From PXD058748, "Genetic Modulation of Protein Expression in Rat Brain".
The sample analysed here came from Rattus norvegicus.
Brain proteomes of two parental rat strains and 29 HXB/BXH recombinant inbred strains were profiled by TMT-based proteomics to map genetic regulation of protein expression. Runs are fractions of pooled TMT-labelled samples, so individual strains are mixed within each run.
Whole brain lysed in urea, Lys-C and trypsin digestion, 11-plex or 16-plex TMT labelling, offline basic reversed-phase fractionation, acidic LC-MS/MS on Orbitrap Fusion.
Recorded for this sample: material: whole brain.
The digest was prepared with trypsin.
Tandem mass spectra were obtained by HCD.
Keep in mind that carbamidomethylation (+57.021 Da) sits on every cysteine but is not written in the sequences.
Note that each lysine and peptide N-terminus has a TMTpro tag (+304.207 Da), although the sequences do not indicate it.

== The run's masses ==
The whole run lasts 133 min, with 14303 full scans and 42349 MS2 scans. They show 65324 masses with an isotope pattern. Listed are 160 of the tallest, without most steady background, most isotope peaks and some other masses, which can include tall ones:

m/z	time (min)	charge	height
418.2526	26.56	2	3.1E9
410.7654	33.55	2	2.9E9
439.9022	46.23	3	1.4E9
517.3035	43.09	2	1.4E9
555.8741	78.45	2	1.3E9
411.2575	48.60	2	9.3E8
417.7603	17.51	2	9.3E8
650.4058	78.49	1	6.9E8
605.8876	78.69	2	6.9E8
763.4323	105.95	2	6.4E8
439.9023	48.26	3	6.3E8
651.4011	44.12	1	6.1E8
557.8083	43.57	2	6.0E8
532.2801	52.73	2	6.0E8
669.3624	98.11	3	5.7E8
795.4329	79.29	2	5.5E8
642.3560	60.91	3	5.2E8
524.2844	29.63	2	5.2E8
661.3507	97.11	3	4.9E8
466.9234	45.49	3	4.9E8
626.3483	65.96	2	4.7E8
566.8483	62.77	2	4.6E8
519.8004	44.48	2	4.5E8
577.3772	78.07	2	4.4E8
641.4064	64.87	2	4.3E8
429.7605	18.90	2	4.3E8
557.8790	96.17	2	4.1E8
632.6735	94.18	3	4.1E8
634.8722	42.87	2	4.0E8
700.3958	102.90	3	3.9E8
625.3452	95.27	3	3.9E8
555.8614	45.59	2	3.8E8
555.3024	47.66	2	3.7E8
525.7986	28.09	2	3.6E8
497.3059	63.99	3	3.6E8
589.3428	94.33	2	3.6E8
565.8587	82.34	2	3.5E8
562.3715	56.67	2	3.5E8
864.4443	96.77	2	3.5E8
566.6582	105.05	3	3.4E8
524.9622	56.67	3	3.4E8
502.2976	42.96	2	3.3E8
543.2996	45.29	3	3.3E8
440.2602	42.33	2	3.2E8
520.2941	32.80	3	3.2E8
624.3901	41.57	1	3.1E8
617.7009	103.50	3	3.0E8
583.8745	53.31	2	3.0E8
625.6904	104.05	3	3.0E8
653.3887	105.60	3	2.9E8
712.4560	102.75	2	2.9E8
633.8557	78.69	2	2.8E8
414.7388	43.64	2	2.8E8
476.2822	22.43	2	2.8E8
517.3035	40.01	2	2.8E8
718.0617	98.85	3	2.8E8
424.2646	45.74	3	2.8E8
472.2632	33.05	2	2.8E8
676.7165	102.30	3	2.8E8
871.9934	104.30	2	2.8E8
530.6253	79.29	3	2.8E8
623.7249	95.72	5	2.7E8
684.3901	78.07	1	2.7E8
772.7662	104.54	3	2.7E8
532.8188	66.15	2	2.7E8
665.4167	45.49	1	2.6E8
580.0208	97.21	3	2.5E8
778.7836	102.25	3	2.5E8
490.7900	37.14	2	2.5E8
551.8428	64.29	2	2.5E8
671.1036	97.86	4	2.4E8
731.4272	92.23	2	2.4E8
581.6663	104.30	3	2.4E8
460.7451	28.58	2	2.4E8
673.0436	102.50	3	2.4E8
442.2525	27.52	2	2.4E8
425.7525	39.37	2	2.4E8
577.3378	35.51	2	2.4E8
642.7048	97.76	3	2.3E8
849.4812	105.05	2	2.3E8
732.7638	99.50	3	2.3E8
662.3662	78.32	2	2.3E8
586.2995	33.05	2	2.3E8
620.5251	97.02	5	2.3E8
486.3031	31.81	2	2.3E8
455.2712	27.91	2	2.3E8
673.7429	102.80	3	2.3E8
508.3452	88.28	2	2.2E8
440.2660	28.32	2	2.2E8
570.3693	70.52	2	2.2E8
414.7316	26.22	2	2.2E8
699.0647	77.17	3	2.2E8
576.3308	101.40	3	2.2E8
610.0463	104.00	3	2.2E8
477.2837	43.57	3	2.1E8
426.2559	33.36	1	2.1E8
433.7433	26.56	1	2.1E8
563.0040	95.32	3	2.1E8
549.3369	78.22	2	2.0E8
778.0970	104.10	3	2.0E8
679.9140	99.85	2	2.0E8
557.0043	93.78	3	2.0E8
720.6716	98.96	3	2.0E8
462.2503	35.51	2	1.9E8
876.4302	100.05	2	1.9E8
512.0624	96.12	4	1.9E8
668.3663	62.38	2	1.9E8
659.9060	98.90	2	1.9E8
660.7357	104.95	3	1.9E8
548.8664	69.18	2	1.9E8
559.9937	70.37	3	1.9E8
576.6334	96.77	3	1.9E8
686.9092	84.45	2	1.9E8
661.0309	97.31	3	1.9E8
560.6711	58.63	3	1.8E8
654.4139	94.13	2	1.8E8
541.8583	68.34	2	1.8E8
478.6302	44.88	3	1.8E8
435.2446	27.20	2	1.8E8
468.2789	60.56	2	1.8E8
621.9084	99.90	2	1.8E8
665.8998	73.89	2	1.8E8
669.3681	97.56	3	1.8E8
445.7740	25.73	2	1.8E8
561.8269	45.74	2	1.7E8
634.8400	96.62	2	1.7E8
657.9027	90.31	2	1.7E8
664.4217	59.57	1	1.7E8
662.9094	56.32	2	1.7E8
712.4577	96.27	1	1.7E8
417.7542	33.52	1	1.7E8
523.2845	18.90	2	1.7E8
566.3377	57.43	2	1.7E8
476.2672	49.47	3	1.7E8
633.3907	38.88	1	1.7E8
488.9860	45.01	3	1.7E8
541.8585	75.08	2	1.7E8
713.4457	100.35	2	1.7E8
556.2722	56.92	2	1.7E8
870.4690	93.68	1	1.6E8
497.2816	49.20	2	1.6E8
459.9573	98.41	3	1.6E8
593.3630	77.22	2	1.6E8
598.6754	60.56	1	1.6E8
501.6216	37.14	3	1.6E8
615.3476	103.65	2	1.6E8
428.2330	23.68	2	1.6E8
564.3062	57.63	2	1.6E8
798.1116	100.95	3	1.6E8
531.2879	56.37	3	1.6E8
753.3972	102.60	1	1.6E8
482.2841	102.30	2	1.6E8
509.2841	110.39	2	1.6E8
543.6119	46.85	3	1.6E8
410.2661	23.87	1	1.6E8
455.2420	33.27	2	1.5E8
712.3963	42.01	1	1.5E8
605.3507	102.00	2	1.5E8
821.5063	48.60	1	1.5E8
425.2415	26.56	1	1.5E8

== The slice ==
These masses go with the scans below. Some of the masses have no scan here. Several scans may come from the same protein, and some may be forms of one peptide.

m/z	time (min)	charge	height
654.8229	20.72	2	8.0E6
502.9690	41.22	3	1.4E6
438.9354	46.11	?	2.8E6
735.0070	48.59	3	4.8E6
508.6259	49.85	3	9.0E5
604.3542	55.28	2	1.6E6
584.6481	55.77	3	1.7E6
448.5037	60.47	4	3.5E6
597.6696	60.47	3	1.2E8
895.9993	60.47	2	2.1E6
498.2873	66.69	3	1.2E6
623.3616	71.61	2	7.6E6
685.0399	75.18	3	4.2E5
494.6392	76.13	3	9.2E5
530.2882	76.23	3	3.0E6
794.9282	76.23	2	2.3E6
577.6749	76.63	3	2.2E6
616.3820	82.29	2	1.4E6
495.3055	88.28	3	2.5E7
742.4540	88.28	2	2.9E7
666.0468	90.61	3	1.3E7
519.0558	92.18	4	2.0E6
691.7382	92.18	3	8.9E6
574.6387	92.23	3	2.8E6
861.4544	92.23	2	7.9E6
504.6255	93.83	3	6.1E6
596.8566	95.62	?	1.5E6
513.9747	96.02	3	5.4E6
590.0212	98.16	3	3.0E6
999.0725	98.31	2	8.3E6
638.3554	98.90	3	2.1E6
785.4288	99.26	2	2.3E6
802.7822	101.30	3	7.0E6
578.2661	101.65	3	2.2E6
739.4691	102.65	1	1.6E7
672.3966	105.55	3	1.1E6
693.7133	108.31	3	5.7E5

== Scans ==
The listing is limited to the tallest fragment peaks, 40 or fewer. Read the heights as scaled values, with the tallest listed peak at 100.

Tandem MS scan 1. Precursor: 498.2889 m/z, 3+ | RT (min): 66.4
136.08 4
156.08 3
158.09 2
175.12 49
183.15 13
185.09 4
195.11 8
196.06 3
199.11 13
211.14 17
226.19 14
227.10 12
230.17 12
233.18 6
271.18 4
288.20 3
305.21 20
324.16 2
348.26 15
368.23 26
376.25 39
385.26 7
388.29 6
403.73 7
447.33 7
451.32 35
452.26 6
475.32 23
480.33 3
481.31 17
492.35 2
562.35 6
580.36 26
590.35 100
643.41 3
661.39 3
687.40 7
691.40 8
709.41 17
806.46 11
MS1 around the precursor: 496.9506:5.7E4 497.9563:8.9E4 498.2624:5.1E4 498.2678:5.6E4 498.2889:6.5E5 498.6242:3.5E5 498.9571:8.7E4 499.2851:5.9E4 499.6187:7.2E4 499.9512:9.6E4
Matched peaks: 451.32 is y_1 +K, 580.36 is y_2 +E, 709.41 is y_3 +E, 806.46 is y_4 +P, 403.73 is y_4^2, 452.26 is y_5^2 +P, 376.25 is b_1 +A, 475.32 is b_2 +V, 590.35 is b_3 +D, 687.40 is b_4 +P, 691.40 is y_3-18, 348.26 is a_1, 447.33 is a_2, 562.35 is a_3, 195.11 is internal-PP, 199.11 is internal-PE-28, 227.10 is internal-PE, 324.16 is internal-PPE, 305.21 is cleaved tag
ID: AVDPPEEK, probability 99%
Source protein: Ankyrin 3 (Ank3, A0ABK0M8U1)

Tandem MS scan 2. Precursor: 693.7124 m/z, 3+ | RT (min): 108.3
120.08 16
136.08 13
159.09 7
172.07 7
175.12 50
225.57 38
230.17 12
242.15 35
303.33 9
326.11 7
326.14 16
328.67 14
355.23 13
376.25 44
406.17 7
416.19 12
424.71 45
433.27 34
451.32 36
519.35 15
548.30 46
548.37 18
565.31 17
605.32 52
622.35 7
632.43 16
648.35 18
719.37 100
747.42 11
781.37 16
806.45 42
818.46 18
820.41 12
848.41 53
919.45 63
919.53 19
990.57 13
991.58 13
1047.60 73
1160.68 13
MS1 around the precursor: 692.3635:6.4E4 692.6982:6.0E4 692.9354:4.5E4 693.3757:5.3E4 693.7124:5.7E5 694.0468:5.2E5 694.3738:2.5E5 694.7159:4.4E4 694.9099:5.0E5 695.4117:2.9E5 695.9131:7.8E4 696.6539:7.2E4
Matched peaks: 175.12 is y_1 +R, 565.31 is y_4 +NYI, 806.45 is y_6 +IQ, 919.53 is y_7 +L, 990.57 is y_8 +A, 1047.60 is y_9 +G, 1160.68 is y_10 +I, 376.25 is b_1 +A, 433.27 is b_2 +G, 548.30 is b_3 +D, 605.32 is b_4 +G, 719.37 is b_5 +N, 848.41 is b_6 +E, 919.45 is b_7 +A, 820.41 is a_6, 172.07 is internal-GN, 242.15 is internal-IQ, 355.23 is internal-LIQ, 406.17 is internal-QNY, 136.08 is imm(Y), 991.58 is y_8 13C
ID: AGDGNEAIGALIQNYIR, probability 99%
Source protein: Kinesin-like protein KIF21B (Kif21b, F1M5N7)

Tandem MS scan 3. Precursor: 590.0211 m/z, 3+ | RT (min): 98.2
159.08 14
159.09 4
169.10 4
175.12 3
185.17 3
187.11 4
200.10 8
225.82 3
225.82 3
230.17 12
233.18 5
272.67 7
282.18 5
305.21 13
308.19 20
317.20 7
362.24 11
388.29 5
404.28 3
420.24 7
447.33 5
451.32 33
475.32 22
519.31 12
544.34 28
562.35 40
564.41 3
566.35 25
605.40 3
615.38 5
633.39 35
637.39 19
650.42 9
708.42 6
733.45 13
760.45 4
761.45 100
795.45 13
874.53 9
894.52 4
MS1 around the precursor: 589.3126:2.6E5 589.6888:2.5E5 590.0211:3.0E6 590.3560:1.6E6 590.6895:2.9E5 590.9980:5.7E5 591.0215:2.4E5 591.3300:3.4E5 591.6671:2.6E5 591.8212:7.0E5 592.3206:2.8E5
Matched peaks: 451.32 is y_1 +K, 566.35 is y_2 +D, 637.39 is y_3 +A, 708.42 is y_4 +A, 795.45 is y_5 +S, 894.52 is y_6 +V, 362.24 is b_1 +G, 475.32 is b_2 +I, 562.35 is b_3 +S, 633.39 is b_4 +A, 761.45 is b_5 +Q, 874.53 is b_6 +I, 544.34 is b_3-18, 615.38 is b_4-18, 447.33 is a_2, 605.40 is a_4, 733.45 is a_5, 159.08 is internal-SA, 169.10 is internal-VS-18, 187.11 is internal-VS, 200.10 is internal-AQ, 305.21 is cleaved tag
ID: GISAQIVSAADK, probability 99%
Source protein: VPS8 subunit of CORVET complex (Vps8, A0A8I5XWN5)

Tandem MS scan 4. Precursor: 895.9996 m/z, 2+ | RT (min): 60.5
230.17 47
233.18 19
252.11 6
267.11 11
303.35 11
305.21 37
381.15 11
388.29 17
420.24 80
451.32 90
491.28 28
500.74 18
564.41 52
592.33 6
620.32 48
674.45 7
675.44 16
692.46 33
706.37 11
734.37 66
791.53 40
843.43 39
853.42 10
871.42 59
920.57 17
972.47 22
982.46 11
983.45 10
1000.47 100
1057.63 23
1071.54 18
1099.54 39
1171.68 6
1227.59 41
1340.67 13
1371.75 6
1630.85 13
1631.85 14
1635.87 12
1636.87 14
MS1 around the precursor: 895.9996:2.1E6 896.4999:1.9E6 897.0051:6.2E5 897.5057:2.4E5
Matched peaks: 451.32 is y_1 +K, 564.41 is y_2 +L, 692.46 is y_3 +Q, 791.53 is y_4 +V, 920.57 is y_5 +E, 1057.63 is y_6 +H, 1171.68 is y_7 +N, 1371.75 is y_9 +AE, 420.24 is b_1 +D, 491.28 is b_2 +A, 620.32 is b_3 +E, 734.37 is b_4 +N, 871.42 is b_5 +H, 1000.47 is b_6 +E, 500.74 is b_6^2, 1099.54 is b_7 +V, 1227.59 is b_8 +Q, 1340.67 is b_9 +L, 674.45 is y_3-18, 675.44 is y_3-17, 853.42 is b_5-18, 982.46 is b_6-18, 983.45 is b_6-17, 592.33 is a_3, 706.37 is a_4, 843.43 is a_5, 972.47 is a_6, 1071.54 is a_7, 252.11 is internal-NH, 267.11 is internal-HE, 381.15 is internal-ENH, 305.21 is cleaved tag
ID: DAENHEVQLK, probability 99%
Source protein: Nuclear migration protein nudC (Nudc, Q63525)

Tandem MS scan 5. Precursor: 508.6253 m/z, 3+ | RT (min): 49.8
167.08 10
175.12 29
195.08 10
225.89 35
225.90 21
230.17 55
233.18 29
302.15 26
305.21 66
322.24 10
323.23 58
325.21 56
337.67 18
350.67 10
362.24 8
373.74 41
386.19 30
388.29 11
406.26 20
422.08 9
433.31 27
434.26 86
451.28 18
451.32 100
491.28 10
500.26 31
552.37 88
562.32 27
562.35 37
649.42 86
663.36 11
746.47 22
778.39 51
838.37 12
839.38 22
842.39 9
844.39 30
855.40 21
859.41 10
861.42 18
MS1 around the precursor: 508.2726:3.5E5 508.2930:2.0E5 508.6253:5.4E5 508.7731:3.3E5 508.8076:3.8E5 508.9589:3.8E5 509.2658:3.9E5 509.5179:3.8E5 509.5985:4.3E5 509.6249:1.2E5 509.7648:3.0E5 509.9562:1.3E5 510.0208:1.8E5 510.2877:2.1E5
Matched peaks: 451.32 is y_1 +K, 552.37 is y_2 +T, 649.42 is y_3 +P, 325.21 is y_3^2, 746.47 is y_4 +P, 373.74 is y_4^2, 434.26 is b_1 +E, 562.32 is b_2 +Q, 663.36 is b_3 +T, 778.39 is b_4 +D, 433.31 is y_1-18, 406.26 is a_1, 305.21 is cleaved tag
ID: EQTDPPTK, probability 99%
Source protein: Layilin (Layn, A0ABK0L4T7)

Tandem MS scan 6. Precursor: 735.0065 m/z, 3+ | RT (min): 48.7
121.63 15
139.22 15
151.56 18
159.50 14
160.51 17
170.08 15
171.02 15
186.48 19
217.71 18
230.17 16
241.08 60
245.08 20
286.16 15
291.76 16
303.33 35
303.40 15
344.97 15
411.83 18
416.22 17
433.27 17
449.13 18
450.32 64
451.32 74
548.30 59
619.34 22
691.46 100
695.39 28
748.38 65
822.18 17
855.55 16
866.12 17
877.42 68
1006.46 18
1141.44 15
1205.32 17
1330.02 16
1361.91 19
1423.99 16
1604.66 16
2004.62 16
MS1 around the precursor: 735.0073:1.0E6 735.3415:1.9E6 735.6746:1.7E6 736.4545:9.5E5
Matched peaks: 451.32 is y_1 +K, 695.39 is y_3 +DE, 433.27 is b_1 +Q, 548.30 is b_2 +D, 619.34 is b_3 +A, 748.38 is b_4 +E, 877.42 is b_5 +E, 1006.46 is b_6 +E
ID: QDAEEEEDEEDEK, probability 99%
Source protein: Nuclear migration protein nudC (Nudc, Q63525)

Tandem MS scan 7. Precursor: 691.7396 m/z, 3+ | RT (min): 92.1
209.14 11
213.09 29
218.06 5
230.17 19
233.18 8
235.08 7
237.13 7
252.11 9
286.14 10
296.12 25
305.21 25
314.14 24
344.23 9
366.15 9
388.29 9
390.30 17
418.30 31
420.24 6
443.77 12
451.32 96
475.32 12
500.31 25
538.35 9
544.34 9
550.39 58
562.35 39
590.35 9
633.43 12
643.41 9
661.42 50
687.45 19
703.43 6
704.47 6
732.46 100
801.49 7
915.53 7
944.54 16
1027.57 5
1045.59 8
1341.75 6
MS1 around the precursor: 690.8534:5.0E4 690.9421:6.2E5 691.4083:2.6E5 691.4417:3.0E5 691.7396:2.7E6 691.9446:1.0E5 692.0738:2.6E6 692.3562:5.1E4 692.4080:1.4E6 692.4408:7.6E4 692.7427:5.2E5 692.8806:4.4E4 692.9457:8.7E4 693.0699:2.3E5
Matched peaks: 451.32 is y_1 +K, 550.39 is y_2 +V, 687.45 is y_3 +H, 344.23 is y_3^2, 801.49 is y_4 +N, 915.53 is y_5 +N, 1341.75 is y_9, 418.30 is b_1 +I, 475.32 is b_2 +G, 562.35 is b_3 +S, 661.42 is b_4 +V, 732.46 is b_5 +A, 944.54 is b_7 +PD, 1045.59 is b_8 +T, 544.34 is b_3-18, 643.41 is b_4-18, 1027.57 is b_8-18, 390.30 is a_1, 633.43 is a_4, 704.47 is a_5, 209.14 is internal-HV-28, 213.09 is internal-PD, 237.13 is internal-HV, 252.11 is internal-NH, 296.12 is internal-PDT-18, 314.14 is internal-PDT, 366.15 is internal-NNH, 305.21 is cleaved tag
ID: IGSVAPDTINNHVK, probability 99%
Source protein: Nuclear receptor-binding protein (Nrbp1, A0A8I6GAD6)

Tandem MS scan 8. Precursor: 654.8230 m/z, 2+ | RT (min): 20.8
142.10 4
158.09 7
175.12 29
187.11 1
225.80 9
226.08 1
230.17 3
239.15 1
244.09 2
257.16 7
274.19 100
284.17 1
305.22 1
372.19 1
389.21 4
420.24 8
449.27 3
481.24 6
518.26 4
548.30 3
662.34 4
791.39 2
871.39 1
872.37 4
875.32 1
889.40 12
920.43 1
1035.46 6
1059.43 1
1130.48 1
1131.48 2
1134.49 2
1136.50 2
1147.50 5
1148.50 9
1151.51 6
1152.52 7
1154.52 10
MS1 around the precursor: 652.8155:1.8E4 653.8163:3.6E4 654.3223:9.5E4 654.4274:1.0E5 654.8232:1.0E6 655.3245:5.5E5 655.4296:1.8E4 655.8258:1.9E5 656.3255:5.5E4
Matched peaks: 175.12 is y_1 +R, 274.19 is y_2 +V, 389.21 is y_3 +D, 518.26 is y_4 +E, 889.40 is y_7 +QNE, 420.24 is b_1 +D, 548.30 is b_2 +Q, 662.34 is b_3 +N, 791.39 is b_4 +E, 920.43 is b_5 +E, 1035.46 is b_6 +D, 158.09 is y_1-17, 257.16 is y_2-17, 372.19 is y_3-17, 871.39 is y_7-18, 872.37 is y_7-17, 226.08 is internal-NE-18, 244.09 is internal-NE, 305.22 is cleaved tag
ID: DQNEEDVR, probability 99%
Source protein: Cathepsin S (Ctss, Q02765)

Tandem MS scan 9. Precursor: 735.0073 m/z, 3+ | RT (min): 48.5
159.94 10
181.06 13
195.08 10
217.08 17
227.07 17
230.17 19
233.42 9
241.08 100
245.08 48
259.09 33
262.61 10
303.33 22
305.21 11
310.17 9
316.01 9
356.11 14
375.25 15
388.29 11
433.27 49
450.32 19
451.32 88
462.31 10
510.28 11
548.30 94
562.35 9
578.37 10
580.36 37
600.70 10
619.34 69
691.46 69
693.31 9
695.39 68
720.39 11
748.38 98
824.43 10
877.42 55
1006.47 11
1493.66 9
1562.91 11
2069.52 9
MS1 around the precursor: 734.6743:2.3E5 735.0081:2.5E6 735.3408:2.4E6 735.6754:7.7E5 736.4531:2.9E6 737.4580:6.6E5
Same precursor as scan 6 and at about the same time. The peaks in common include that scan's b_1, b_2, b_3, b_4, b_5, b_6, y_1 and y_3.
Matched peaks: 451.32 is y_1 +K, 580.36 is y_2 +E, 695.39 is y_3 +D, 824.43 is y_4 +E, 433.27 is b_1 +Q, 548.30 is b_2 +D, 619.34 is b_3 +A, 748.38 is b_4 +E, 877.42 is b_5 +E, 1006.47 is b_6 +E, 562.35 is y_2-18, 720.39 is a_4, 217.08 is internal-ED-28, 227.07 is internal-ED-18, 241.08 is internal-EE-18, 245.08 is internal-ED, 259.09 is internal-EE, 305.21 is cleaved tag
ID: QDAEEEEDEEDEK, probability 99%
Source protein: Nuclear migration protein nudC (Nudc, Q63525)

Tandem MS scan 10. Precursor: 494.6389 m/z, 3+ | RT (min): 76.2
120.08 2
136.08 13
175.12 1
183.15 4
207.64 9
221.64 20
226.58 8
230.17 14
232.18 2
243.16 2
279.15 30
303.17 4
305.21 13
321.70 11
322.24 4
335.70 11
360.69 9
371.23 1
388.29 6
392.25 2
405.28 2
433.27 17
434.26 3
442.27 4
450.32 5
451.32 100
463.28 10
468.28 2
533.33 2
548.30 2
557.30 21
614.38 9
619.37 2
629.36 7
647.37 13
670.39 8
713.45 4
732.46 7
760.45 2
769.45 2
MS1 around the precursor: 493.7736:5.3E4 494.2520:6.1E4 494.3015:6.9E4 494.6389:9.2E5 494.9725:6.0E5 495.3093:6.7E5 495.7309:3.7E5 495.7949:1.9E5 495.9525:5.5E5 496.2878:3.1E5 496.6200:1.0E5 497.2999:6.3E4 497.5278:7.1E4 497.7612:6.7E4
Matched peaks: 451.32 is y_1 +K, 614.38 is y_2 +Y, 713.45 is y_3 +V, 442.27 is b_1 +H, 221.64 is b_1^2, 557.30 is b_2 +D, 279.15 is b_2^2, 670.39 is b_3 +L, 335.70 is b_3^2, 769.45 is b_4 +V, 136.08 is imm(Y), 305.21 is cleaved tag
ID: HDLVVYK, probability 99%
Source protein: Dedicator of cytokinesis 5 (Dock5, A0A8I5ZK89)

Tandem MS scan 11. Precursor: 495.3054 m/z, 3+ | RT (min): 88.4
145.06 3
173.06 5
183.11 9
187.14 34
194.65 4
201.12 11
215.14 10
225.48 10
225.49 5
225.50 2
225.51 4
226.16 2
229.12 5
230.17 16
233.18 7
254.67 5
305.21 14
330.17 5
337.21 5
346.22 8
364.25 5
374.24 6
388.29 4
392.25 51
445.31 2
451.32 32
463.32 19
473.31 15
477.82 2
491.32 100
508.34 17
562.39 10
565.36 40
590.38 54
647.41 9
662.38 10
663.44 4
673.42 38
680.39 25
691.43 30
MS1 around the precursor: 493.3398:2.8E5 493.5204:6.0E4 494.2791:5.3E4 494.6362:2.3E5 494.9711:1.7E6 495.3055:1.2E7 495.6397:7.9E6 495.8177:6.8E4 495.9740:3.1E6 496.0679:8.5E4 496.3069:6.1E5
Matched peaks: 451.32 is y_1 +K, 226.16 is y_1^2, 508.34 is y_2 +G, 254.67 is y_2^2, 565.36 is y_3 +G, 680.39 is y_4 +D, 392.25 is b_1 +S, 491.32 is b_2 +V, 590.38 is b_3 +V, 691.43 is b_4 +T, 662.38 is y_4-18, 473.31 is b_2-18, 673.42 is b_4-18, 364.25 is a_1, 463.32 is a_2, 562.39 is a_3, 663.44 is a_4, 145.06 is internal-DG-28, 173.06 is internal-DG, 183.11 is internal-VT-18, 187.14 is internal-TL-28, 201.12 is internal-VT, 215.14 is internal-TL, 229.12 is internal-LD, 330.17 is internal-TLD, 305.21 is cleaved tag
ID: SVVTLDGGK, probability 99%
Source protein: Fatty acid-binding protein, heart (Fabp3, P07483)

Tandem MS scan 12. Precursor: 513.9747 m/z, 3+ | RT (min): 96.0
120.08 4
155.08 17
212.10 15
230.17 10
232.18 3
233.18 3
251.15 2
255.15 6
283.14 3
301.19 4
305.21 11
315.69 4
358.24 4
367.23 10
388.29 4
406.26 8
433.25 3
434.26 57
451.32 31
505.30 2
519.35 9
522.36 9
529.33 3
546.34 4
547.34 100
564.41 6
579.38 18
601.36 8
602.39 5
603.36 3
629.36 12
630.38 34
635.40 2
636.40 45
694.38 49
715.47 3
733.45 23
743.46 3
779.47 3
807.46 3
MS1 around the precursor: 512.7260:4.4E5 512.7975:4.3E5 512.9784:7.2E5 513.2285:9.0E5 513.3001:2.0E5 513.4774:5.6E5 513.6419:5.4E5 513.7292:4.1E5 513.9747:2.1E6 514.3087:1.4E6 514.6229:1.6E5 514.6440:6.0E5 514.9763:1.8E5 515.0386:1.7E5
Matched peaks: 451.32 is y_1 +K, 522.36 is y_2 +A, 579.38 is y_3 +G, 636.40 is y_4 +G, 733.45 is y_5 +P, 367.23 is y_5^2, 434.26 is b_1 +E, 547.34 is b_2 +L, 694.38 is b_3 +M[+15.9949], 807.46 is b_4 +I, 529.33 is b_2-18, 630.38 is b_3-64, 743.46 is b_4-64, 406.26 is a_1, 519.35 is a_2, 779.47 is a_4, 155.08 is internal-PG, 212.10 is internal-PGG, 283.14 is internal-PGGA, 305.21 is cleaved tag
ID: ELM[+15.9949]IPGGAK, probability 99%
Source protein: Dihydropyrimidinase-related protein 5 (Dpysl5, Q9JHU0)

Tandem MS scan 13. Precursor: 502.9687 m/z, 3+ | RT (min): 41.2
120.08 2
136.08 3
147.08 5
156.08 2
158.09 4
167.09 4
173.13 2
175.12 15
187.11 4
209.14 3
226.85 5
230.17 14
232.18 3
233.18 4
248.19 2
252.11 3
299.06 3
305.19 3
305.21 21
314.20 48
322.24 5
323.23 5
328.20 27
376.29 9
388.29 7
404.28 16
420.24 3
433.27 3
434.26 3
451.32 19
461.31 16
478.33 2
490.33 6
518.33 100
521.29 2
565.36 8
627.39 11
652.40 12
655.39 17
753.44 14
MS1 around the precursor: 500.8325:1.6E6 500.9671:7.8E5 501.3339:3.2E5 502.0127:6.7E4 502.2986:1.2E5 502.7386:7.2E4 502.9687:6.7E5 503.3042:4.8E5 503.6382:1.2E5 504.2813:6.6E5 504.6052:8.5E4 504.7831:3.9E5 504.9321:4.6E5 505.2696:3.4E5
Matched peaks: 451.32 is y_1 +K, 565.36 is y_2 +N, 652.40 is y_3 +S, 753.44 is y_4 +T, 404.28 is b_1 +V, 461.31 is b_2 +G, 518.33 is b_3 +G, 655.39 is b_4 +H, 328.20 is b_4^2, 376.29 is a_1, 490.33 is a_3, 627.39 is a_4, 252.11 is internal-GGH, 305.21 is cleaved tag
ID: VGGHVTSNK, probability 99%
Source protein: leucine--tRNA ligase (Lars2, A0A8I5ZU78)

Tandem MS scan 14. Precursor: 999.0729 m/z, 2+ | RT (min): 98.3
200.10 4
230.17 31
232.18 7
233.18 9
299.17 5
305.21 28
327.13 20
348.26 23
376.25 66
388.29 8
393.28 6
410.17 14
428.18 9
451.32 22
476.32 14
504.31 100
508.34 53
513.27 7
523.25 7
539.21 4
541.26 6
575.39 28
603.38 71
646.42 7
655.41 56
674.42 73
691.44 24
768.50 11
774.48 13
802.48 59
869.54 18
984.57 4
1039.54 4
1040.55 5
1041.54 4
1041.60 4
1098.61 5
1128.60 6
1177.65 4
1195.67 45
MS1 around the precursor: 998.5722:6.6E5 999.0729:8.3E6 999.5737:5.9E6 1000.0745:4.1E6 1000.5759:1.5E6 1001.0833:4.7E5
Matched peaks: 451.32 is y_1 +K, 508.34 is y_2 +G, 655.41 is y_3 +F, 768.50 is y_4 +I, 869.54 is y_5 +T, 984.57 is y_6 +D, 1098.61 is y_8 +GG, 1195.67 is y_9 +P, 376.25 is b_1 +A, 504.31 is b_2 +Q, 603.38 is b_3 +V, 674.42 is b_4 +A, 802.48 is b_5 +Q, 1128.60 is b_9, 1177.65 is y_9-18, 348.26 is a_1, 476.32 is a_2, 575.39 is a_3, 646.42 is a_4, 774.48 is a_5, 200.10 is internal-AQ, 299.17 is internal-QVA, 327.13 is internal-PGGD, 428.18 is internal-PGGDT, 541.26 is internal-PGGDTI, 305.21 is cleaved tag
ID: AQVAQPGGDTIFGK, probability 99%
Source protein: Adenosine 5'-monophosphoramidase HINT1 (Hint1, P62959)

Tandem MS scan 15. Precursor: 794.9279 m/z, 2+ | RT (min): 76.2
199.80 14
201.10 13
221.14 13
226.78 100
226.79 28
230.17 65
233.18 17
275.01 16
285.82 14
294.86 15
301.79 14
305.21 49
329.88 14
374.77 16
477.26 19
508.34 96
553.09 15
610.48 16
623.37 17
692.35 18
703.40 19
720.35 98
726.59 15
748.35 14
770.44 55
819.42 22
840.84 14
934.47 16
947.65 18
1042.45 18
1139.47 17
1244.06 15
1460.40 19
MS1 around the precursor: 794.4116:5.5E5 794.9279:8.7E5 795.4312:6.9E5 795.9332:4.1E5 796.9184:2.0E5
Matched peaks: 508.34 is y_2 +GK, 623.37 is y_3 +D, 770.44 is y_4 +F, 477.26 is b_2 +GD, 720.35 is b_4 +NE, 819.42 is b_5 +V, 692.35 is a_4, 305.21 is cleaved tag
ID: GDNEVFDGK, probability 99%
Source protein: Ankyrin 3 (Ank3, A0ABK0M8U1)

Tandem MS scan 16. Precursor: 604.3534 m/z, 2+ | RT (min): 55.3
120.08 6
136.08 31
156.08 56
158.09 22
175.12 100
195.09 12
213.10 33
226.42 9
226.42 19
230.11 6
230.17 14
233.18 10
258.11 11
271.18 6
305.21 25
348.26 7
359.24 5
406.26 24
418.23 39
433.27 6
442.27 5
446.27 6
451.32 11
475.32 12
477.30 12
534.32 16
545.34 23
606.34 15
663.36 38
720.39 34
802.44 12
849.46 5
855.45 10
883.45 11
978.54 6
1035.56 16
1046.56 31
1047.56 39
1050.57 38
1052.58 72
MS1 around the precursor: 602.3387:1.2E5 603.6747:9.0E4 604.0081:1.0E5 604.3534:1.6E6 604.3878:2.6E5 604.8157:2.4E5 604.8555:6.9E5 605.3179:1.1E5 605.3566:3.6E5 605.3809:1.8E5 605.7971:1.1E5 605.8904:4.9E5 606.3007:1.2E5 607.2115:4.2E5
Matched peaks: 175.12 is y_1 +R, 359.24 is y_3 +AL, 446.27 is y_4 +S, 545.34 is y_5 +V, 802.44 is y_7 +QE, 406.26 is b_1 +T, 534.32 is b_2 +Q, 663.36 is b_3 +E, 849.46 is b_5 +VS, 158.09 is y_1-17, 271.18 is y_2-17, 305.21 is cleaved tag
ID: TQEVSALR, probability 99%
Source protein: Kinesin-like protein KIF21B (Kif21b, F1M5N7)

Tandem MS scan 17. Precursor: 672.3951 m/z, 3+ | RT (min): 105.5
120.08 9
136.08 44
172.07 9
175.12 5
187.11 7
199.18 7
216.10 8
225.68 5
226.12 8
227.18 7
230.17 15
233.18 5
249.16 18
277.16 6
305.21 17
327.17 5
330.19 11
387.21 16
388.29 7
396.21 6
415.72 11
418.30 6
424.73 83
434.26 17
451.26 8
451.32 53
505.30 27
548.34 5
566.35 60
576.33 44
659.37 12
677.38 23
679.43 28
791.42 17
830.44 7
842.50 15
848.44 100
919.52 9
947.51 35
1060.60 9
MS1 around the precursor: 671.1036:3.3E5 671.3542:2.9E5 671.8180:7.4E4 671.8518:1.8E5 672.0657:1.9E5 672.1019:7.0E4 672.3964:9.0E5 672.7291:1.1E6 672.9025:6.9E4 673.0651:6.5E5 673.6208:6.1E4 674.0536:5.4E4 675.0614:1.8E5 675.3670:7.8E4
Matched peaks: 451.32 is y_1 +K, 566.35 is y_2 +D, 679.43 is y_3 +L, 842.50 is y_4 +Y, 434.26 is b_1 +E, 505.30 is b_2 +A, 576.33 is b_3 +A, 677.38 is b_4 +T, 791.42 is b_5 +N, 848.44 is b_6 +G, 947.51 is b_7 +V, 1060.60 is b_8 +L, 659.37 is b_4-18, 830.44 is b_6-18, 548.34 is a_3, 919.52 is a_7, 172.07 is internal-NG, 199.18 is internal-LL-28, 216.10 is internal-TN, 227.18 is internal-LL, 249.16 is internal-LY-28, 277.16 is internal-LY, 136.08 is imm(Y), 305.21 is cleaved tag
ID: EAATNGVLLYLDK, probability 99%
Source protein: Similar to cerebellin 4 (Cbln4, A6KKW1)

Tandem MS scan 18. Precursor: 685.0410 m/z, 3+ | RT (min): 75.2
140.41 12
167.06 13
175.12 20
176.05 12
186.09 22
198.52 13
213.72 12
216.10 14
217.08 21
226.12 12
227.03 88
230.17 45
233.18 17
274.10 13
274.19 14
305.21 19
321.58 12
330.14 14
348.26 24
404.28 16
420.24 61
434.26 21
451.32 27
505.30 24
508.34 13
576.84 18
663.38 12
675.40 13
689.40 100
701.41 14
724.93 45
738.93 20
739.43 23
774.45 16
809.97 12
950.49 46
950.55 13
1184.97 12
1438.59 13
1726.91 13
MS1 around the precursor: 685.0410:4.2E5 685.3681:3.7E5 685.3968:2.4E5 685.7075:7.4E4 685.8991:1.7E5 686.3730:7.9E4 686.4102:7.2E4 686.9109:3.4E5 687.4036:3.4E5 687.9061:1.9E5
Matched peaks: 434.26 is b_1 +E, 505.30 is b_2 +A, 701.41 is b_4 +PV, 576.84 is b_8^2, 689.40 is b_10^2 +PQ, 738.93 is b_11^2 +V, 774.45 is b_12^2 +A, 809.97 is b_13^2 +A, 216.10 is y_2-18, 217.08 is y_2-17, 274.10 is y_3-17, 330.14 is y_4-18, 305.21 is cleaved tag, 739.43 is b_11^2 13C
ID: EAPVPRPTPQVAASGGQS, probability 90%
Source protein: Serine/threonine-protein phosphatase 2A 56 kDa regulatory subunit beta isoform (Ppp2r5b, Q80W83)

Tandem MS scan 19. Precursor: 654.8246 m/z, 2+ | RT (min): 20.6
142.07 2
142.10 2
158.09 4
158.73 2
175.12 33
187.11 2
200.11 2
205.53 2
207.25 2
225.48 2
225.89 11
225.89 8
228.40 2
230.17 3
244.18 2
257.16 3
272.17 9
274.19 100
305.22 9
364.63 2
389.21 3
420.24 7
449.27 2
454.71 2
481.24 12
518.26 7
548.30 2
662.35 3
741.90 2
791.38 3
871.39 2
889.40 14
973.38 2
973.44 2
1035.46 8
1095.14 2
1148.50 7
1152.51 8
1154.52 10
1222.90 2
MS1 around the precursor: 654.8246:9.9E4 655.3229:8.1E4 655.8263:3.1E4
Same precursor as scan 8 and at about the same time. Shared peaks include scan 8's b_3, b_4, b_6, y_1, y_2, y_3, y_4 and y_7.
Matched peaks: 175.12 is y_1 +R, 274.19 is y_2 +V, 389.21 is y_3 +D, 518.26 is y_4 +E, 889.40 is y_7 +QNE, 420.24 is b_1 +D, 548.30 is b_2 +Q, 662.35 is b_3 +N, 791.38 is b_4 +E, 1035.46 is b_6 +ED, 158.09 is y_1-17, 257.16 is y_2-17, 871.39 is y_7-18, 305.22 is cleaved tag
ID: DQNEEDVR, probability 99%
Source protein: Cathepsin S (Ctss, Q02765)

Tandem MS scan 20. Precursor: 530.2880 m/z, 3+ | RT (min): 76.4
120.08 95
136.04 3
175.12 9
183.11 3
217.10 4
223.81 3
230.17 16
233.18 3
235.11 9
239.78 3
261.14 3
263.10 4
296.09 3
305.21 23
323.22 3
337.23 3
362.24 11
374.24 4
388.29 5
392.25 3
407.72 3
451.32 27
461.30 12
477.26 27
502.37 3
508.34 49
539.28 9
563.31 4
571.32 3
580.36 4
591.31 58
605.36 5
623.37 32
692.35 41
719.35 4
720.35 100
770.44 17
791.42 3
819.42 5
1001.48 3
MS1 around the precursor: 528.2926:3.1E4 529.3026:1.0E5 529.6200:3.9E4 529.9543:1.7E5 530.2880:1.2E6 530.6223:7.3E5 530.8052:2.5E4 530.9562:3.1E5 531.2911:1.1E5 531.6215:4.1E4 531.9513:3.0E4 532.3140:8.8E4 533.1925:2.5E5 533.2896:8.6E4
Same neutral mass as scan 15, in a different charge state and at about the same time. Shared peaks include scan 15's b_2, b_4, b_5, y_2, y_3 and y_4.
Matched peaks: 451.32 is y_1 +K, 508.34 is y_2 +G, 623.37 is y_3 +D, 770.44 is y_4 +F, 362.24 is b_1 +G, 477.26 is b_2 +D, 591.31 is b_3 +N, 720.35 is b_4 +E, 819.42 is b_5 +V, 605.36 is y_3-18, 563.31 is a_3, 692.35 is a_4, 791.42 is a_5, 235.11 is internal-FD-28, 263.10 is internal-FD, 120.08 is imm(F), 305.21 is cleaved tag
ID: GDNEVFDGK, probability 99%
Source protein: Ankyrin 3 (Ank3, A0ABK0M8U1)

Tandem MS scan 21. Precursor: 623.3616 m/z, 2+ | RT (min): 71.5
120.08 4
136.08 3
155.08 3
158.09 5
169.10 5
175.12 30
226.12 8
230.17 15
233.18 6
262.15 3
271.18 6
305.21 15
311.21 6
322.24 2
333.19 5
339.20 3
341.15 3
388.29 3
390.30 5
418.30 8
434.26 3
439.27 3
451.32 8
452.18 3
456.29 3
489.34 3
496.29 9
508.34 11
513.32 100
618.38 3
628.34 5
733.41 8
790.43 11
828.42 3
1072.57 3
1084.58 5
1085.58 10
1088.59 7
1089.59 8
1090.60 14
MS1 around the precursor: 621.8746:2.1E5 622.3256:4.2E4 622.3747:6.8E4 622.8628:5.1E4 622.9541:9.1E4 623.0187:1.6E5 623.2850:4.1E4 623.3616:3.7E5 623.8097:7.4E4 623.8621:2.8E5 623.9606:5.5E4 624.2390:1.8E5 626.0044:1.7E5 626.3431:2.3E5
Matched peaks: 175.12 is y_1 +R, 456.29 is y_4 +PAI, 513.32 is y_5 +G, 628.34 is y_6 +D, 828.42 is y_8 +AE, 418.30 is b_1 +L, 489.34 is b_2 +A, 618.38 is b_3 +E, 733.41 is b_4 +D, 790.43 is b_5 +G, 158.09 is y_1-17, 271.18 is y_2-17, 439.27 is y_4-17, 496.29 is y_5-17, 390.30 is a_1, 155.08 is internal-GP, 169.10 is internal-PA, 226.12 is internal-GPA, 339.20 is internal-GPAI, 341.15 is internal-DGPA, 305.21 is cleaved tag
ID: LAEDGPAIR, probability 99%
Source protein: Membrane-associated guanylate kinase, WW and PDZ domain-containing protein 2 (Magi2, O88382)

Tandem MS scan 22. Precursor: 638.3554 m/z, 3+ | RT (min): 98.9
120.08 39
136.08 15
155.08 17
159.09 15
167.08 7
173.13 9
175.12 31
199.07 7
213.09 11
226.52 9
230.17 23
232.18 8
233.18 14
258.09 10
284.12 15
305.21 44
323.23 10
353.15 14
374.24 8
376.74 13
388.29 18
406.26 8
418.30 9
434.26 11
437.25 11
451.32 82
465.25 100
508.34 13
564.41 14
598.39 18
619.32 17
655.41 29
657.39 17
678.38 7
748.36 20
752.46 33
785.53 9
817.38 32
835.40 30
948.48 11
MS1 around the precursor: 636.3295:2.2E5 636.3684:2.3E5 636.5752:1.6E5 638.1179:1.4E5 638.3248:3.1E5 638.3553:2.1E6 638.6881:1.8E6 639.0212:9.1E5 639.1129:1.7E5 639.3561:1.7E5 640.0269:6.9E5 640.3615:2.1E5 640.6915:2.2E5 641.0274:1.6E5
Matched peaks: 451.32 is y_1 +K, 598.39 is y_2 +F, 655.41 is y_3 +G, 752.46 is y_4 +P, 376.74 is y_4^2, 465.25 is b_1 +C, 619.32 is b_3 +PG, 748.36 is b_4 +E, 835.40 is b_5 +S, 948.48 is b_6 +L, 817.38 is b_5-18, 437.25 is a_1, 155.08 is internal-PG, 284.12 is internal-PGE, 120.08 is imm(F), 305.21 is cleaved tag
ID: CPGESLVNPGFK, probability 99%
Source protein: PAXX, non-homologous end joining factor (Paxx, A0A0G2QC22)

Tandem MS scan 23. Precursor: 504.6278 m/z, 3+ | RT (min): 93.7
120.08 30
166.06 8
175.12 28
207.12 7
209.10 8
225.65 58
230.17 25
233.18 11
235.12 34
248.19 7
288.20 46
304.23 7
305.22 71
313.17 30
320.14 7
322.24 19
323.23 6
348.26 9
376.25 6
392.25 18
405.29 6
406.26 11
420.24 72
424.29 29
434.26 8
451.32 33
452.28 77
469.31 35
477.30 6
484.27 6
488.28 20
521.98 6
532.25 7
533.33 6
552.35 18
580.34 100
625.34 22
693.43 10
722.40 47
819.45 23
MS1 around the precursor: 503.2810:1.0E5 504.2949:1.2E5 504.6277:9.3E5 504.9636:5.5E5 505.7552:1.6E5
Matched peaks: 175.12 is y_1 +R, 288.20 is y_2 +L, 488.28 is y_4 +AE, 625.34 is y_5 +H, 313.17 is y_5^2, 722.40 is y_6 +P, 819.45 is y_7 +P, 452.28 is b_1 +F, 580.34 is b_2 +Q, 693.43 is b_3 +I, 424.29 is a_1, 552.35 is a_2, 207.12 is internal-PH-28, 209.10 is internal-HA, 235.12 is internal-PH, 532.25 is internal-PPHAE, 120.08 is imm(F), 305.22 is cleaved tag
ID: FQIPPHAELR, probability 99%
Source protein: Peptidyl-prolyl cis-trans isomerase FKBP4 (Fkbp4, Q9QVC8)

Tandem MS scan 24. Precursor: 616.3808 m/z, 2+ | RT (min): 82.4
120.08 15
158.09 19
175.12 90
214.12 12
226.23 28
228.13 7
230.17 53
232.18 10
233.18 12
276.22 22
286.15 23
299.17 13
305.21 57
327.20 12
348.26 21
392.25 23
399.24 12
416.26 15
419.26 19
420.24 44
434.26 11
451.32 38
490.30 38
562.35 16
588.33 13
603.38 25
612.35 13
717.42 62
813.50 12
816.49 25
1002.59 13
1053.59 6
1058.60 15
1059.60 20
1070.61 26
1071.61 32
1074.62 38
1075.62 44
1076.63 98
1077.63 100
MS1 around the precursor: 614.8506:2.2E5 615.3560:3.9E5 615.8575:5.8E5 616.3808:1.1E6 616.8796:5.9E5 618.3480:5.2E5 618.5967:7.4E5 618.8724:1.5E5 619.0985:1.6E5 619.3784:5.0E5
Matched peaks: 175.12 is y_1 +R, 416.26 is y_3 +LQ, 813.50 is y_7, 419.26 is b_1 +N, 490.30 is b_2 +A, 603.38 is b_3 +L, 717.42 is b_4 +N, 816.49 is b_5 +V, 158.09 is y_1-17, 286.15 is y_2-17, 399.24 is y_3-17, 612.35 is y_5-17, 299.17 is internal-ALN, 327.20 is internal-LNV, 305.21 is cleaved tag
ID: NALNVLQR, probability 90%
Source protein: Exocyst complex component 2 (Exoc2, O54921)

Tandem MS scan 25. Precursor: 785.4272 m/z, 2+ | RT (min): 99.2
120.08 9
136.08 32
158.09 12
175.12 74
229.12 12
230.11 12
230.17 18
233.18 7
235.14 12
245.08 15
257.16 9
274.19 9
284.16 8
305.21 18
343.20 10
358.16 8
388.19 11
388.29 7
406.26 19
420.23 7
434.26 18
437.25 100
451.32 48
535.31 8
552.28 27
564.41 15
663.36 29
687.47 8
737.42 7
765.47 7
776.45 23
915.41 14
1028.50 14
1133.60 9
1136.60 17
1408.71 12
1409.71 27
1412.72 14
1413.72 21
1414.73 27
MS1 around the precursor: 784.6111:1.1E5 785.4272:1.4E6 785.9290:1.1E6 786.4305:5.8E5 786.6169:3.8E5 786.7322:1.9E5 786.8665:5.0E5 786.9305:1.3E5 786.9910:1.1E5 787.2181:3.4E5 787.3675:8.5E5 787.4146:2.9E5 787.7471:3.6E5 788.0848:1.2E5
Matched peaks: 175.12 is y_1 +R, 274.19 is y_2 +V, 437.25 is y_3 +Y, 552.28 is y_4 +D, 1136.60 is y_9, 434.26 is b_1 +E, 535.31 is b_2 +T, 663.36 is b_3 +Q, 776.45 is b_4 +L, 1133.60 is b_7 +LED, 158.09 is y_1-17, 257.16 is y_2-17, 420.23 is y_3-17, 406.26 is a_1, 230.11 is internal-TQ, 245.08 is internal-ED, 343.20 is internal-TQL, 358.16 is internal-LED, 136.08 is imm(Y), 305.21 is cleaved tag
ID: ETQLLEDYVR, probability 99%
Source protein: Endoplasmic reticulum mannosyl-oligosaccharide 1,2-alpha-mannosidase (Man1b1, B2GUY0)

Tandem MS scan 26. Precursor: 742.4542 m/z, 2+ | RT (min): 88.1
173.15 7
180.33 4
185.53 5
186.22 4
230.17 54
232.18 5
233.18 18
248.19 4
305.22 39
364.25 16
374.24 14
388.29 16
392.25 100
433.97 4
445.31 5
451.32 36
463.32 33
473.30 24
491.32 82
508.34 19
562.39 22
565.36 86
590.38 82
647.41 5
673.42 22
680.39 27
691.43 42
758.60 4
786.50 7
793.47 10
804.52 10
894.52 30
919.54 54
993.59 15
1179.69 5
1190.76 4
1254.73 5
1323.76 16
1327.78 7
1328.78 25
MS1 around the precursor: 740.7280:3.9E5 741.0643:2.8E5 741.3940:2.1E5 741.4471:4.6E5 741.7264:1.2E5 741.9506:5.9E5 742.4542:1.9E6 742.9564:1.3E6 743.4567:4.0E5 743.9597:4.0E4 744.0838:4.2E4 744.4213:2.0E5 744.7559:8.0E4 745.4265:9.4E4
The same neutral mass as scan 11, at another charge and at about the same time. The peaks in common include scan 11's b_1, b_2, b_3, b_4, y_1, y_2, y_3 and y_4.
Matched peaks: 451.32 is y_1 +K, 508.34 is y_2 +G, 565.36 is y_3 +G, 680.39 is y_4 +D, 793.47 is y_5 +L, 894.52 is y_6 +T, 993.59 is y_7 +V, 392.25 is b_1 +S, 491.32 is b_2 +V, 590.38 is b_3 +V, 691.43 is b_4 +T, 804.52 is b_5 +L, 919.54 is b_6 +D, 473.30 is b_2-18, 673.42 is b_4-18, 786.50 is b_5-18, 364.25 is a_1, 463.32 is a_2, 562.39 is a_3, 305.22 is cleaved tag
ID: SVVTLDGGK, probability 99%
Source protein: Fatty acid-binding protein, heart (Fabp3, P07483)

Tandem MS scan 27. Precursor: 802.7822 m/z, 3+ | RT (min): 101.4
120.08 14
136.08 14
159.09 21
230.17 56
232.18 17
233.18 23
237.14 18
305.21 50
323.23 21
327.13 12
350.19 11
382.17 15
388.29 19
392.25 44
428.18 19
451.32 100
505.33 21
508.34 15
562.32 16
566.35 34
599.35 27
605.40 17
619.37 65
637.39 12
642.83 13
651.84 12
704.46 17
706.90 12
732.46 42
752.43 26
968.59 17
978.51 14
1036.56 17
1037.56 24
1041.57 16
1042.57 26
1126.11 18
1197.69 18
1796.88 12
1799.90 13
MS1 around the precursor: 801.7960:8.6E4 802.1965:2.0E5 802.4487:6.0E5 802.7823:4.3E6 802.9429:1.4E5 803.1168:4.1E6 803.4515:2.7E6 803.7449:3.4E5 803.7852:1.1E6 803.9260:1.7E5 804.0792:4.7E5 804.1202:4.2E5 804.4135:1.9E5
Matched peaks: 451.32 is y_1 +K, 566.35 is y_2 +D, 752.43 is y_3 +W, 392.25 is b_1 +S, 505.33 is b_2 +I, 619.37 is b_3 +N, 732.46 is b_4 +L, 1197.69 is b_8, 599.35 is b_8^2, 978.51 is b_14^2, 968.59 is b_6-17, 704.46 is a_4, 327.13 is internal-PDN, 159.09 is imm(W), 305.21 is cleaved tag
ID: SINLPRPDNETLWDK, probability 98%
Source protein: Phosphorylase b kinase regulatory subunit (Phkb, Q5RKH5)

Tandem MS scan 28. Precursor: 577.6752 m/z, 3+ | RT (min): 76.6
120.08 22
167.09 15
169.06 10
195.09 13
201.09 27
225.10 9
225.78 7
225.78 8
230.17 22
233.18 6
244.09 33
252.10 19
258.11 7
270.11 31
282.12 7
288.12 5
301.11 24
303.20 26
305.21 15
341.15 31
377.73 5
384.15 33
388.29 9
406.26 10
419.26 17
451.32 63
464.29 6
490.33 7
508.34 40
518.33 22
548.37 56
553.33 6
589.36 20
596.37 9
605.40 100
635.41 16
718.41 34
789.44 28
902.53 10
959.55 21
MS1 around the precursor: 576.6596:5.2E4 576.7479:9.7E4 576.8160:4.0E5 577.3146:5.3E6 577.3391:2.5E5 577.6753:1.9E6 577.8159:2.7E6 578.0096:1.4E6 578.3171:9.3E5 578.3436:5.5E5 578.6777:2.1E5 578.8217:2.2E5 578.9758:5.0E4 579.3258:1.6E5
Matched peaks: 451.32 is y_1 +K, 548.37 is y_2 +P, 635.41 is y_3 +S, 419.26 is b_1 +N, 518.33 is b_2 +V, 589.36 is b_3 +A, 718.41 is b_4 +E, 789.44 is b_5 +A, 902.53 is b_6 +L, 959.55 is b_7 +G, 377.73 is y_4-18^2, 490.33 is a_2, 282.12 is internal-GHS, 305.21 is cleaved tag
ID: NVAEALGHSPK, probability 99%
Source protein: Interferon regulatory factor 2 binding protein 1 (Irf2bp1, D4AAZ8)

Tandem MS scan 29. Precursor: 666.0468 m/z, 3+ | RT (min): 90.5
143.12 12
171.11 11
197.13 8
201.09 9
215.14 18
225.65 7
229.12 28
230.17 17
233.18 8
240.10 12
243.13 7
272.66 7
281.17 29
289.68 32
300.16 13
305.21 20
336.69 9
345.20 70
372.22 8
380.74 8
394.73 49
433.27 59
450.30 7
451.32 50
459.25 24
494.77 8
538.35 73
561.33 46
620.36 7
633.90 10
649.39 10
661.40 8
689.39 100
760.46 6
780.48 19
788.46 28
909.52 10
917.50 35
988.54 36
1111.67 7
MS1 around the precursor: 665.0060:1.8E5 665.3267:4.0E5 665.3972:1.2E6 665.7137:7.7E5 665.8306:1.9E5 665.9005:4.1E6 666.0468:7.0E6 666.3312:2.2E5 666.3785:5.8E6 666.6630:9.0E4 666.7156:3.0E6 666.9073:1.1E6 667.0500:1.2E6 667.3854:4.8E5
Matched peaks: 451.32 is y_1 +K, 538.35 is y_2 +S, 780.48 is y_4 +LE, 909.52 is y_5 +E, 433.27 is b_1 +Q, 561.33 is b_2 +Q, 689.39 is b_3 +Q, 788.46 is b_4 +V, 917.50 is b_5 +E, 988.54 is b_6 +A, 649.39 is y_3-18, 661.40 is a_3, 760.46 is a_4, 143.12 is internal-AV-28, 171.11 is internal-AV, 201.09 is internal-EA, 215.14 is internal-EL-28, 229.12 is internal-VE, 243.13 is internal-EL, 300.16 is internal-VEA, 305.21 is cleaved tag
ID: QQQVEAVELESK, probability 99%
Source protein: Kinectin 1 (Ktn1, A0A8I6A4W2)

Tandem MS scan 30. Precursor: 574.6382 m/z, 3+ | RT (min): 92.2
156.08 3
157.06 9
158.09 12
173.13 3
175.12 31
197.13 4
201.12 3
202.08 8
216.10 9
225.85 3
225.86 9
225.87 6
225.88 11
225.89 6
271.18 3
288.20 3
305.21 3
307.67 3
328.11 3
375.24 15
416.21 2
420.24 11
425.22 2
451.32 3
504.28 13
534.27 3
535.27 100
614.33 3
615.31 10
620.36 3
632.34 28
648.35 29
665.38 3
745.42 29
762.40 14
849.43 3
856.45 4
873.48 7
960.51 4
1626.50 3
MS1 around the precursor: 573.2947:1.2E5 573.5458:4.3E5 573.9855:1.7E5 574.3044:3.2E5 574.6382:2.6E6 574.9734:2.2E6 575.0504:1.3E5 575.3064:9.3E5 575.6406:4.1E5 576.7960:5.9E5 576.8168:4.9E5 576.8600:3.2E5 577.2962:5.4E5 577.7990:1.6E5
Matched peaks: 175.12 is y_1 +R, 288.20 is y_2 +L, 375.24 is y_3 +S, 504.28 is y_4 +E, 632.34 is y_5 +Q, 745.42 is y_6 +L, 873.48 is y_7 +Q, 960.51 is y_8 +S, 420.24 is b_1 +D, 535.27 is b_2 +D, 648.35 is b_3 +L, 762.40 is b_4 +N, 849.43 is b_5 +S, 158.09 is y_1-17, 271.18 is y_2-17, 614.33 is y_5-18, 615.31 is y_5-17, 307.67 is y_5-18^2, 856.45 is y_7-17, 620.36 is a_3, 173.13 is internal-SL-28, 201.12 is internal-SL, 202.08 is internal-NS, 216.10 is internal-SQ, 305.21 is cleaved tag
ID: DDLNSQLQESLR, probability 99%
Source protein: GRIP1-associated protein 1 (Gripap1, Q9JHZ4)

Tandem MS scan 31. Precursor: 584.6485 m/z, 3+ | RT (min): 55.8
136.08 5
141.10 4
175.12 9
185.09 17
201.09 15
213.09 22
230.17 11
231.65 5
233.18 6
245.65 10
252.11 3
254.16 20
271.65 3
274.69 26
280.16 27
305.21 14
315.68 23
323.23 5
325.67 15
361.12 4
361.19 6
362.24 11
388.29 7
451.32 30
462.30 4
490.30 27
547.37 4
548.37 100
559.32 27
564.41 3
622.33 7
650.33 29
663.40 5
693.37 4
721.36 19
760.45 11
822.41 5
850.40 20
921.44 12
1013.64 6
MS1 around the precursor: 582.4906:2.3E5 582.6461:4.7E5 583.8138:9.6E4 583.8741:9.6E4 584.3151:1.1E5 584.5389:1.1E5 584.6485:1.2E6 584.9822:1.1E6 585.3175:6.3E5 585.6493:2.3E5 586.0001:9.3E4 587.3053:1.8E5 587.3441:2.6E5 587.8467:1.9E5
Matched peaks: 451.32 is y_1 +K, 548.37 is y_2 +P, 274.69 is y_2^2, 663.40 is y_3 +D, 760.45 is y_4 +P, 362.24 is b_1 +G, 490.30 is b_2 +Q, 650.33 is b_3 +C, 721.36 is b_4 +A, 850.40 is b_5 +E, 921.44 is b_6 +A, 462.30 is a_2, 622.33 is a_3, 693.37 is a_4, 822.41 is a_5, 185.09 is internal-PD-28, 201.09 is internal-AE, 213.09 is internal-PD, 361.12 is internal-CAE, 305.21 is cleaved tag
ID: GQCAEAAPDPK, probability 99%
Source protein: Integrin beta (Itgb8, A0ABK0L719)

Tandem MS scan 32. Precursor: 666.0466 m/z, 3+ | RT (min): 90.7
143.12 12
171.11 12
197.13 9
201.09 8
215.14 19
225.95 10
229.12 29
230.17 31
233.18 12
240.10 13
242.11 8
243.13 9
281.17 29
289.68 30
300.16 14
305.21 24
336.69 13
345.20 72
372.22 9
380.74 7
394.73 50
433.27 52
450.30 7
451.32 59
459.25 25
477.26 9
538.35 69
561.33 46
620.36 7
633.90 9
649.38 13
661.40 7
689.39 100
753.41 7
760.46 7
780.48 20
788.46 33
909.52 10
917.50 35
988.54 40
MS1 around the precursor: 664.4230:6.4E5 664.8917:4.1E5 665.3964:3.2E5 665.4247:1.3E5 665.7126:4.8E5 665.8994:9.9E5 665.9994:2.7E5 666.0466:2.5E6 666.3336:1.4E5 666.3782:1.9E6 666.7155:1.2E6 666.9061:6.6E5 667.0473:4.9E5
The same precursor as scan 29 and at about the same time. Recurring here: scan 29's b_3, b_4, b_5, b_6, y_1, y_2, y_4 and y_5.
Matched peaks: 451.32 is y_1 +K, 538.35 is y_2 +S, 780.48 is y_4 +LE, 909.52 is y_5 +E, 433.27 is b_1 +Q, 561.33 is b_2 +Q, 689.39 is b_3 +Q, 788.46 is b_4 +V, 917.50 is b_5 +E, 988.54 is b_6 +A, 649.38 is y_3-18, 661.40 is a_3, 760.46 is a_4, 143.12 is internal-AV-28, 171.11 is internal-AV, 201.09 is internal-EA, 215.14 is internal-EL-28, 229.12 is internal-VE, 243.13 is internal-EL, 300.16 is internal-VEA, 305.21 is cleaved tag
ID: QQQVEAVELESK, probability 99%
Source protein: Kinectin 1 (Ktn1, A0A8I6A4W2)

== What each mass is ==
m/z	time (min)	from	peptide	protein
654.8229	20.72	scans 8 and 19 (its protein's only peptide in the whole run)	DQNEEDVR	Ctss (rests on one peptide)
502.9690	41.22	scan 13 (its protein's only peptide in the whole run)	VGGHVTSNK	Lars2 (rests on one peptide)
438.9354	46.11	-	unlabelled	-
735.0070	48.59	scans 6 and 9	QDAEEEEDEEDEK	Nudc
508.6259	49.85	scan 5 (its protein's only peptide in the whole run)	EQTDPPTK	Layn (rests on one peptide)
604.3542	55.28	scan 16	TQEVSALR	Kif21b
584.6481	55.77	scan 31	GQCAEAAPDPK	Itgb8
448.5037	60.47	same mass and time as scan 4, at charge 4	DAENHEVQLK	Nudc
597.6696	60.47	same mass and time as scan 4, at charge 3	DAENHEVQLK	Nudc
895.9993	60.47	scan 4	DAENHEVQLK	Nudc
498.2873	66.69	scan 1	AVDPPEEK	Ank3
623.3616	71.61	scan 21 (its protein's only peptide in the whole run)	LAEDGPAIR	Magi2 (rests on one peptide)
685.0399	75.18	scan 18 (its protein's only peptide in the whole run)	EAPVPRPTPQVAASGGQS	Ppp2r5b (rests on one peptide)
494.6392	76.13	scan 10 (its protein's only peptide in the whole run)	HDLVVYK	Dock5 (rests on one peptide)
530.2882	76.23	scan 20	GDNEVFDGK	Ank3
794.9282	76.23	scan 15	GDNEVFDGK	Ank3
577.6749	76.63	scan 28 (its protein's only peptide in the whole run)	NVAEALGHSPK	Irf2bp1 (rests on one peptide)
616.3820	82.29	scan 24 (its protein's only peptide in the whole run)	NALNVLQR	Exoc2 (rests on one peptide)
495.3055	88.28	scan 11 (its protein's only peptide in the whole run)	SVVTLDGGK	Fabp3 (rests on one peptide)
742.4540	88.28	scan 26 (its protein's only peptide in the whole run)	SVVTLDGGK	Fabp3 (rests on one peptide)
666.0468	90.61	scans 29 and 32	QQQVEAVELESK	Ktn1
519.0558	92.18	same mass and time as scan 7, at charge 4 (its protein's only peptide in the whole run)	IGSVAPDTINNHVK	Nrbp1 (rests on one peptide)
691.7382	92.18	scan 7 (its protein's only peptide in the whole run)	IGSVAPDTINNHVK	Nrbp1 (rests on one peptide)
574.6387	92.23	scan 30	DDLNSQLQESLR	Gripap1
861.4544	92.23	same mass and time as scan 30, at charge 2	DDLNSQLQESLR	Gripap1
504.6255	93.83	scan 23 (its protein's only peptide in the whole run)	FQIPPHAELR	Fkbp4 (rests on one peptide)
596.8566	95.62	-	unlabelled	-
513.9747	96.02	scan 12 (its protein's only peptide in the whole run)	ELM[+15.9949]IPGGAK	Dpysl5 (rests on one peptide)
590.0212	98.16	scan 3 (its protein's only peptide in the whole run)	GISAQIVSAADK	Vps8 (rests on one peptide)
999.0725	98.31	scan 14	AQVAQPGGDTIFGK	Hint1
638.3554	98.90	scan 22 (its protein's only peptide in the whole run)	CPGESLVNPGFK	Paxx (rests on one peptide)
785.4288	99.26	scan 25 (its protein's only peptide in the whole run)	ETQLLEDYVR	Man1b1 (rests on one peptide)
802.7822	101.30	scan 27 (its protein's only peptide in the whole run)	SINLPRPDNETLWDK	Phkb (rests on one peptide)
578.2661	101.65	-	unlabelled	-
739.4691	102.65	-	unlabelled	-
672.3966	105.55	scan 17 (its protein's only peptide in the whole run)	EAATNGVLLYLDK	Cbln4 (rests on one peptide)
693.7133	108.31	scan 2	AGDGNEAIGALIQNYIR	Kif21b

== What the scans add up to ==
- Scans 1, 15 and 20: 2 peptides of Ankyrin 3 (Ank3, A0ABK0M8U1). These scans cover residues 2723-2730 and 3488-3496 of its 4292 residues.
- Scans 2 and 16: 2 peptides of Kinesin-like protein KIF21B (Kif21b, F1M5N7). These scans cover residues 468-484 and 812-819 of its 1634 residues.
- Scans 4, 6 and 9: 2 peptides of Nuclear migration protein nudC (Nudc, Q63525). These scans cover residues 124-133 and 143-155 of its 332 residues.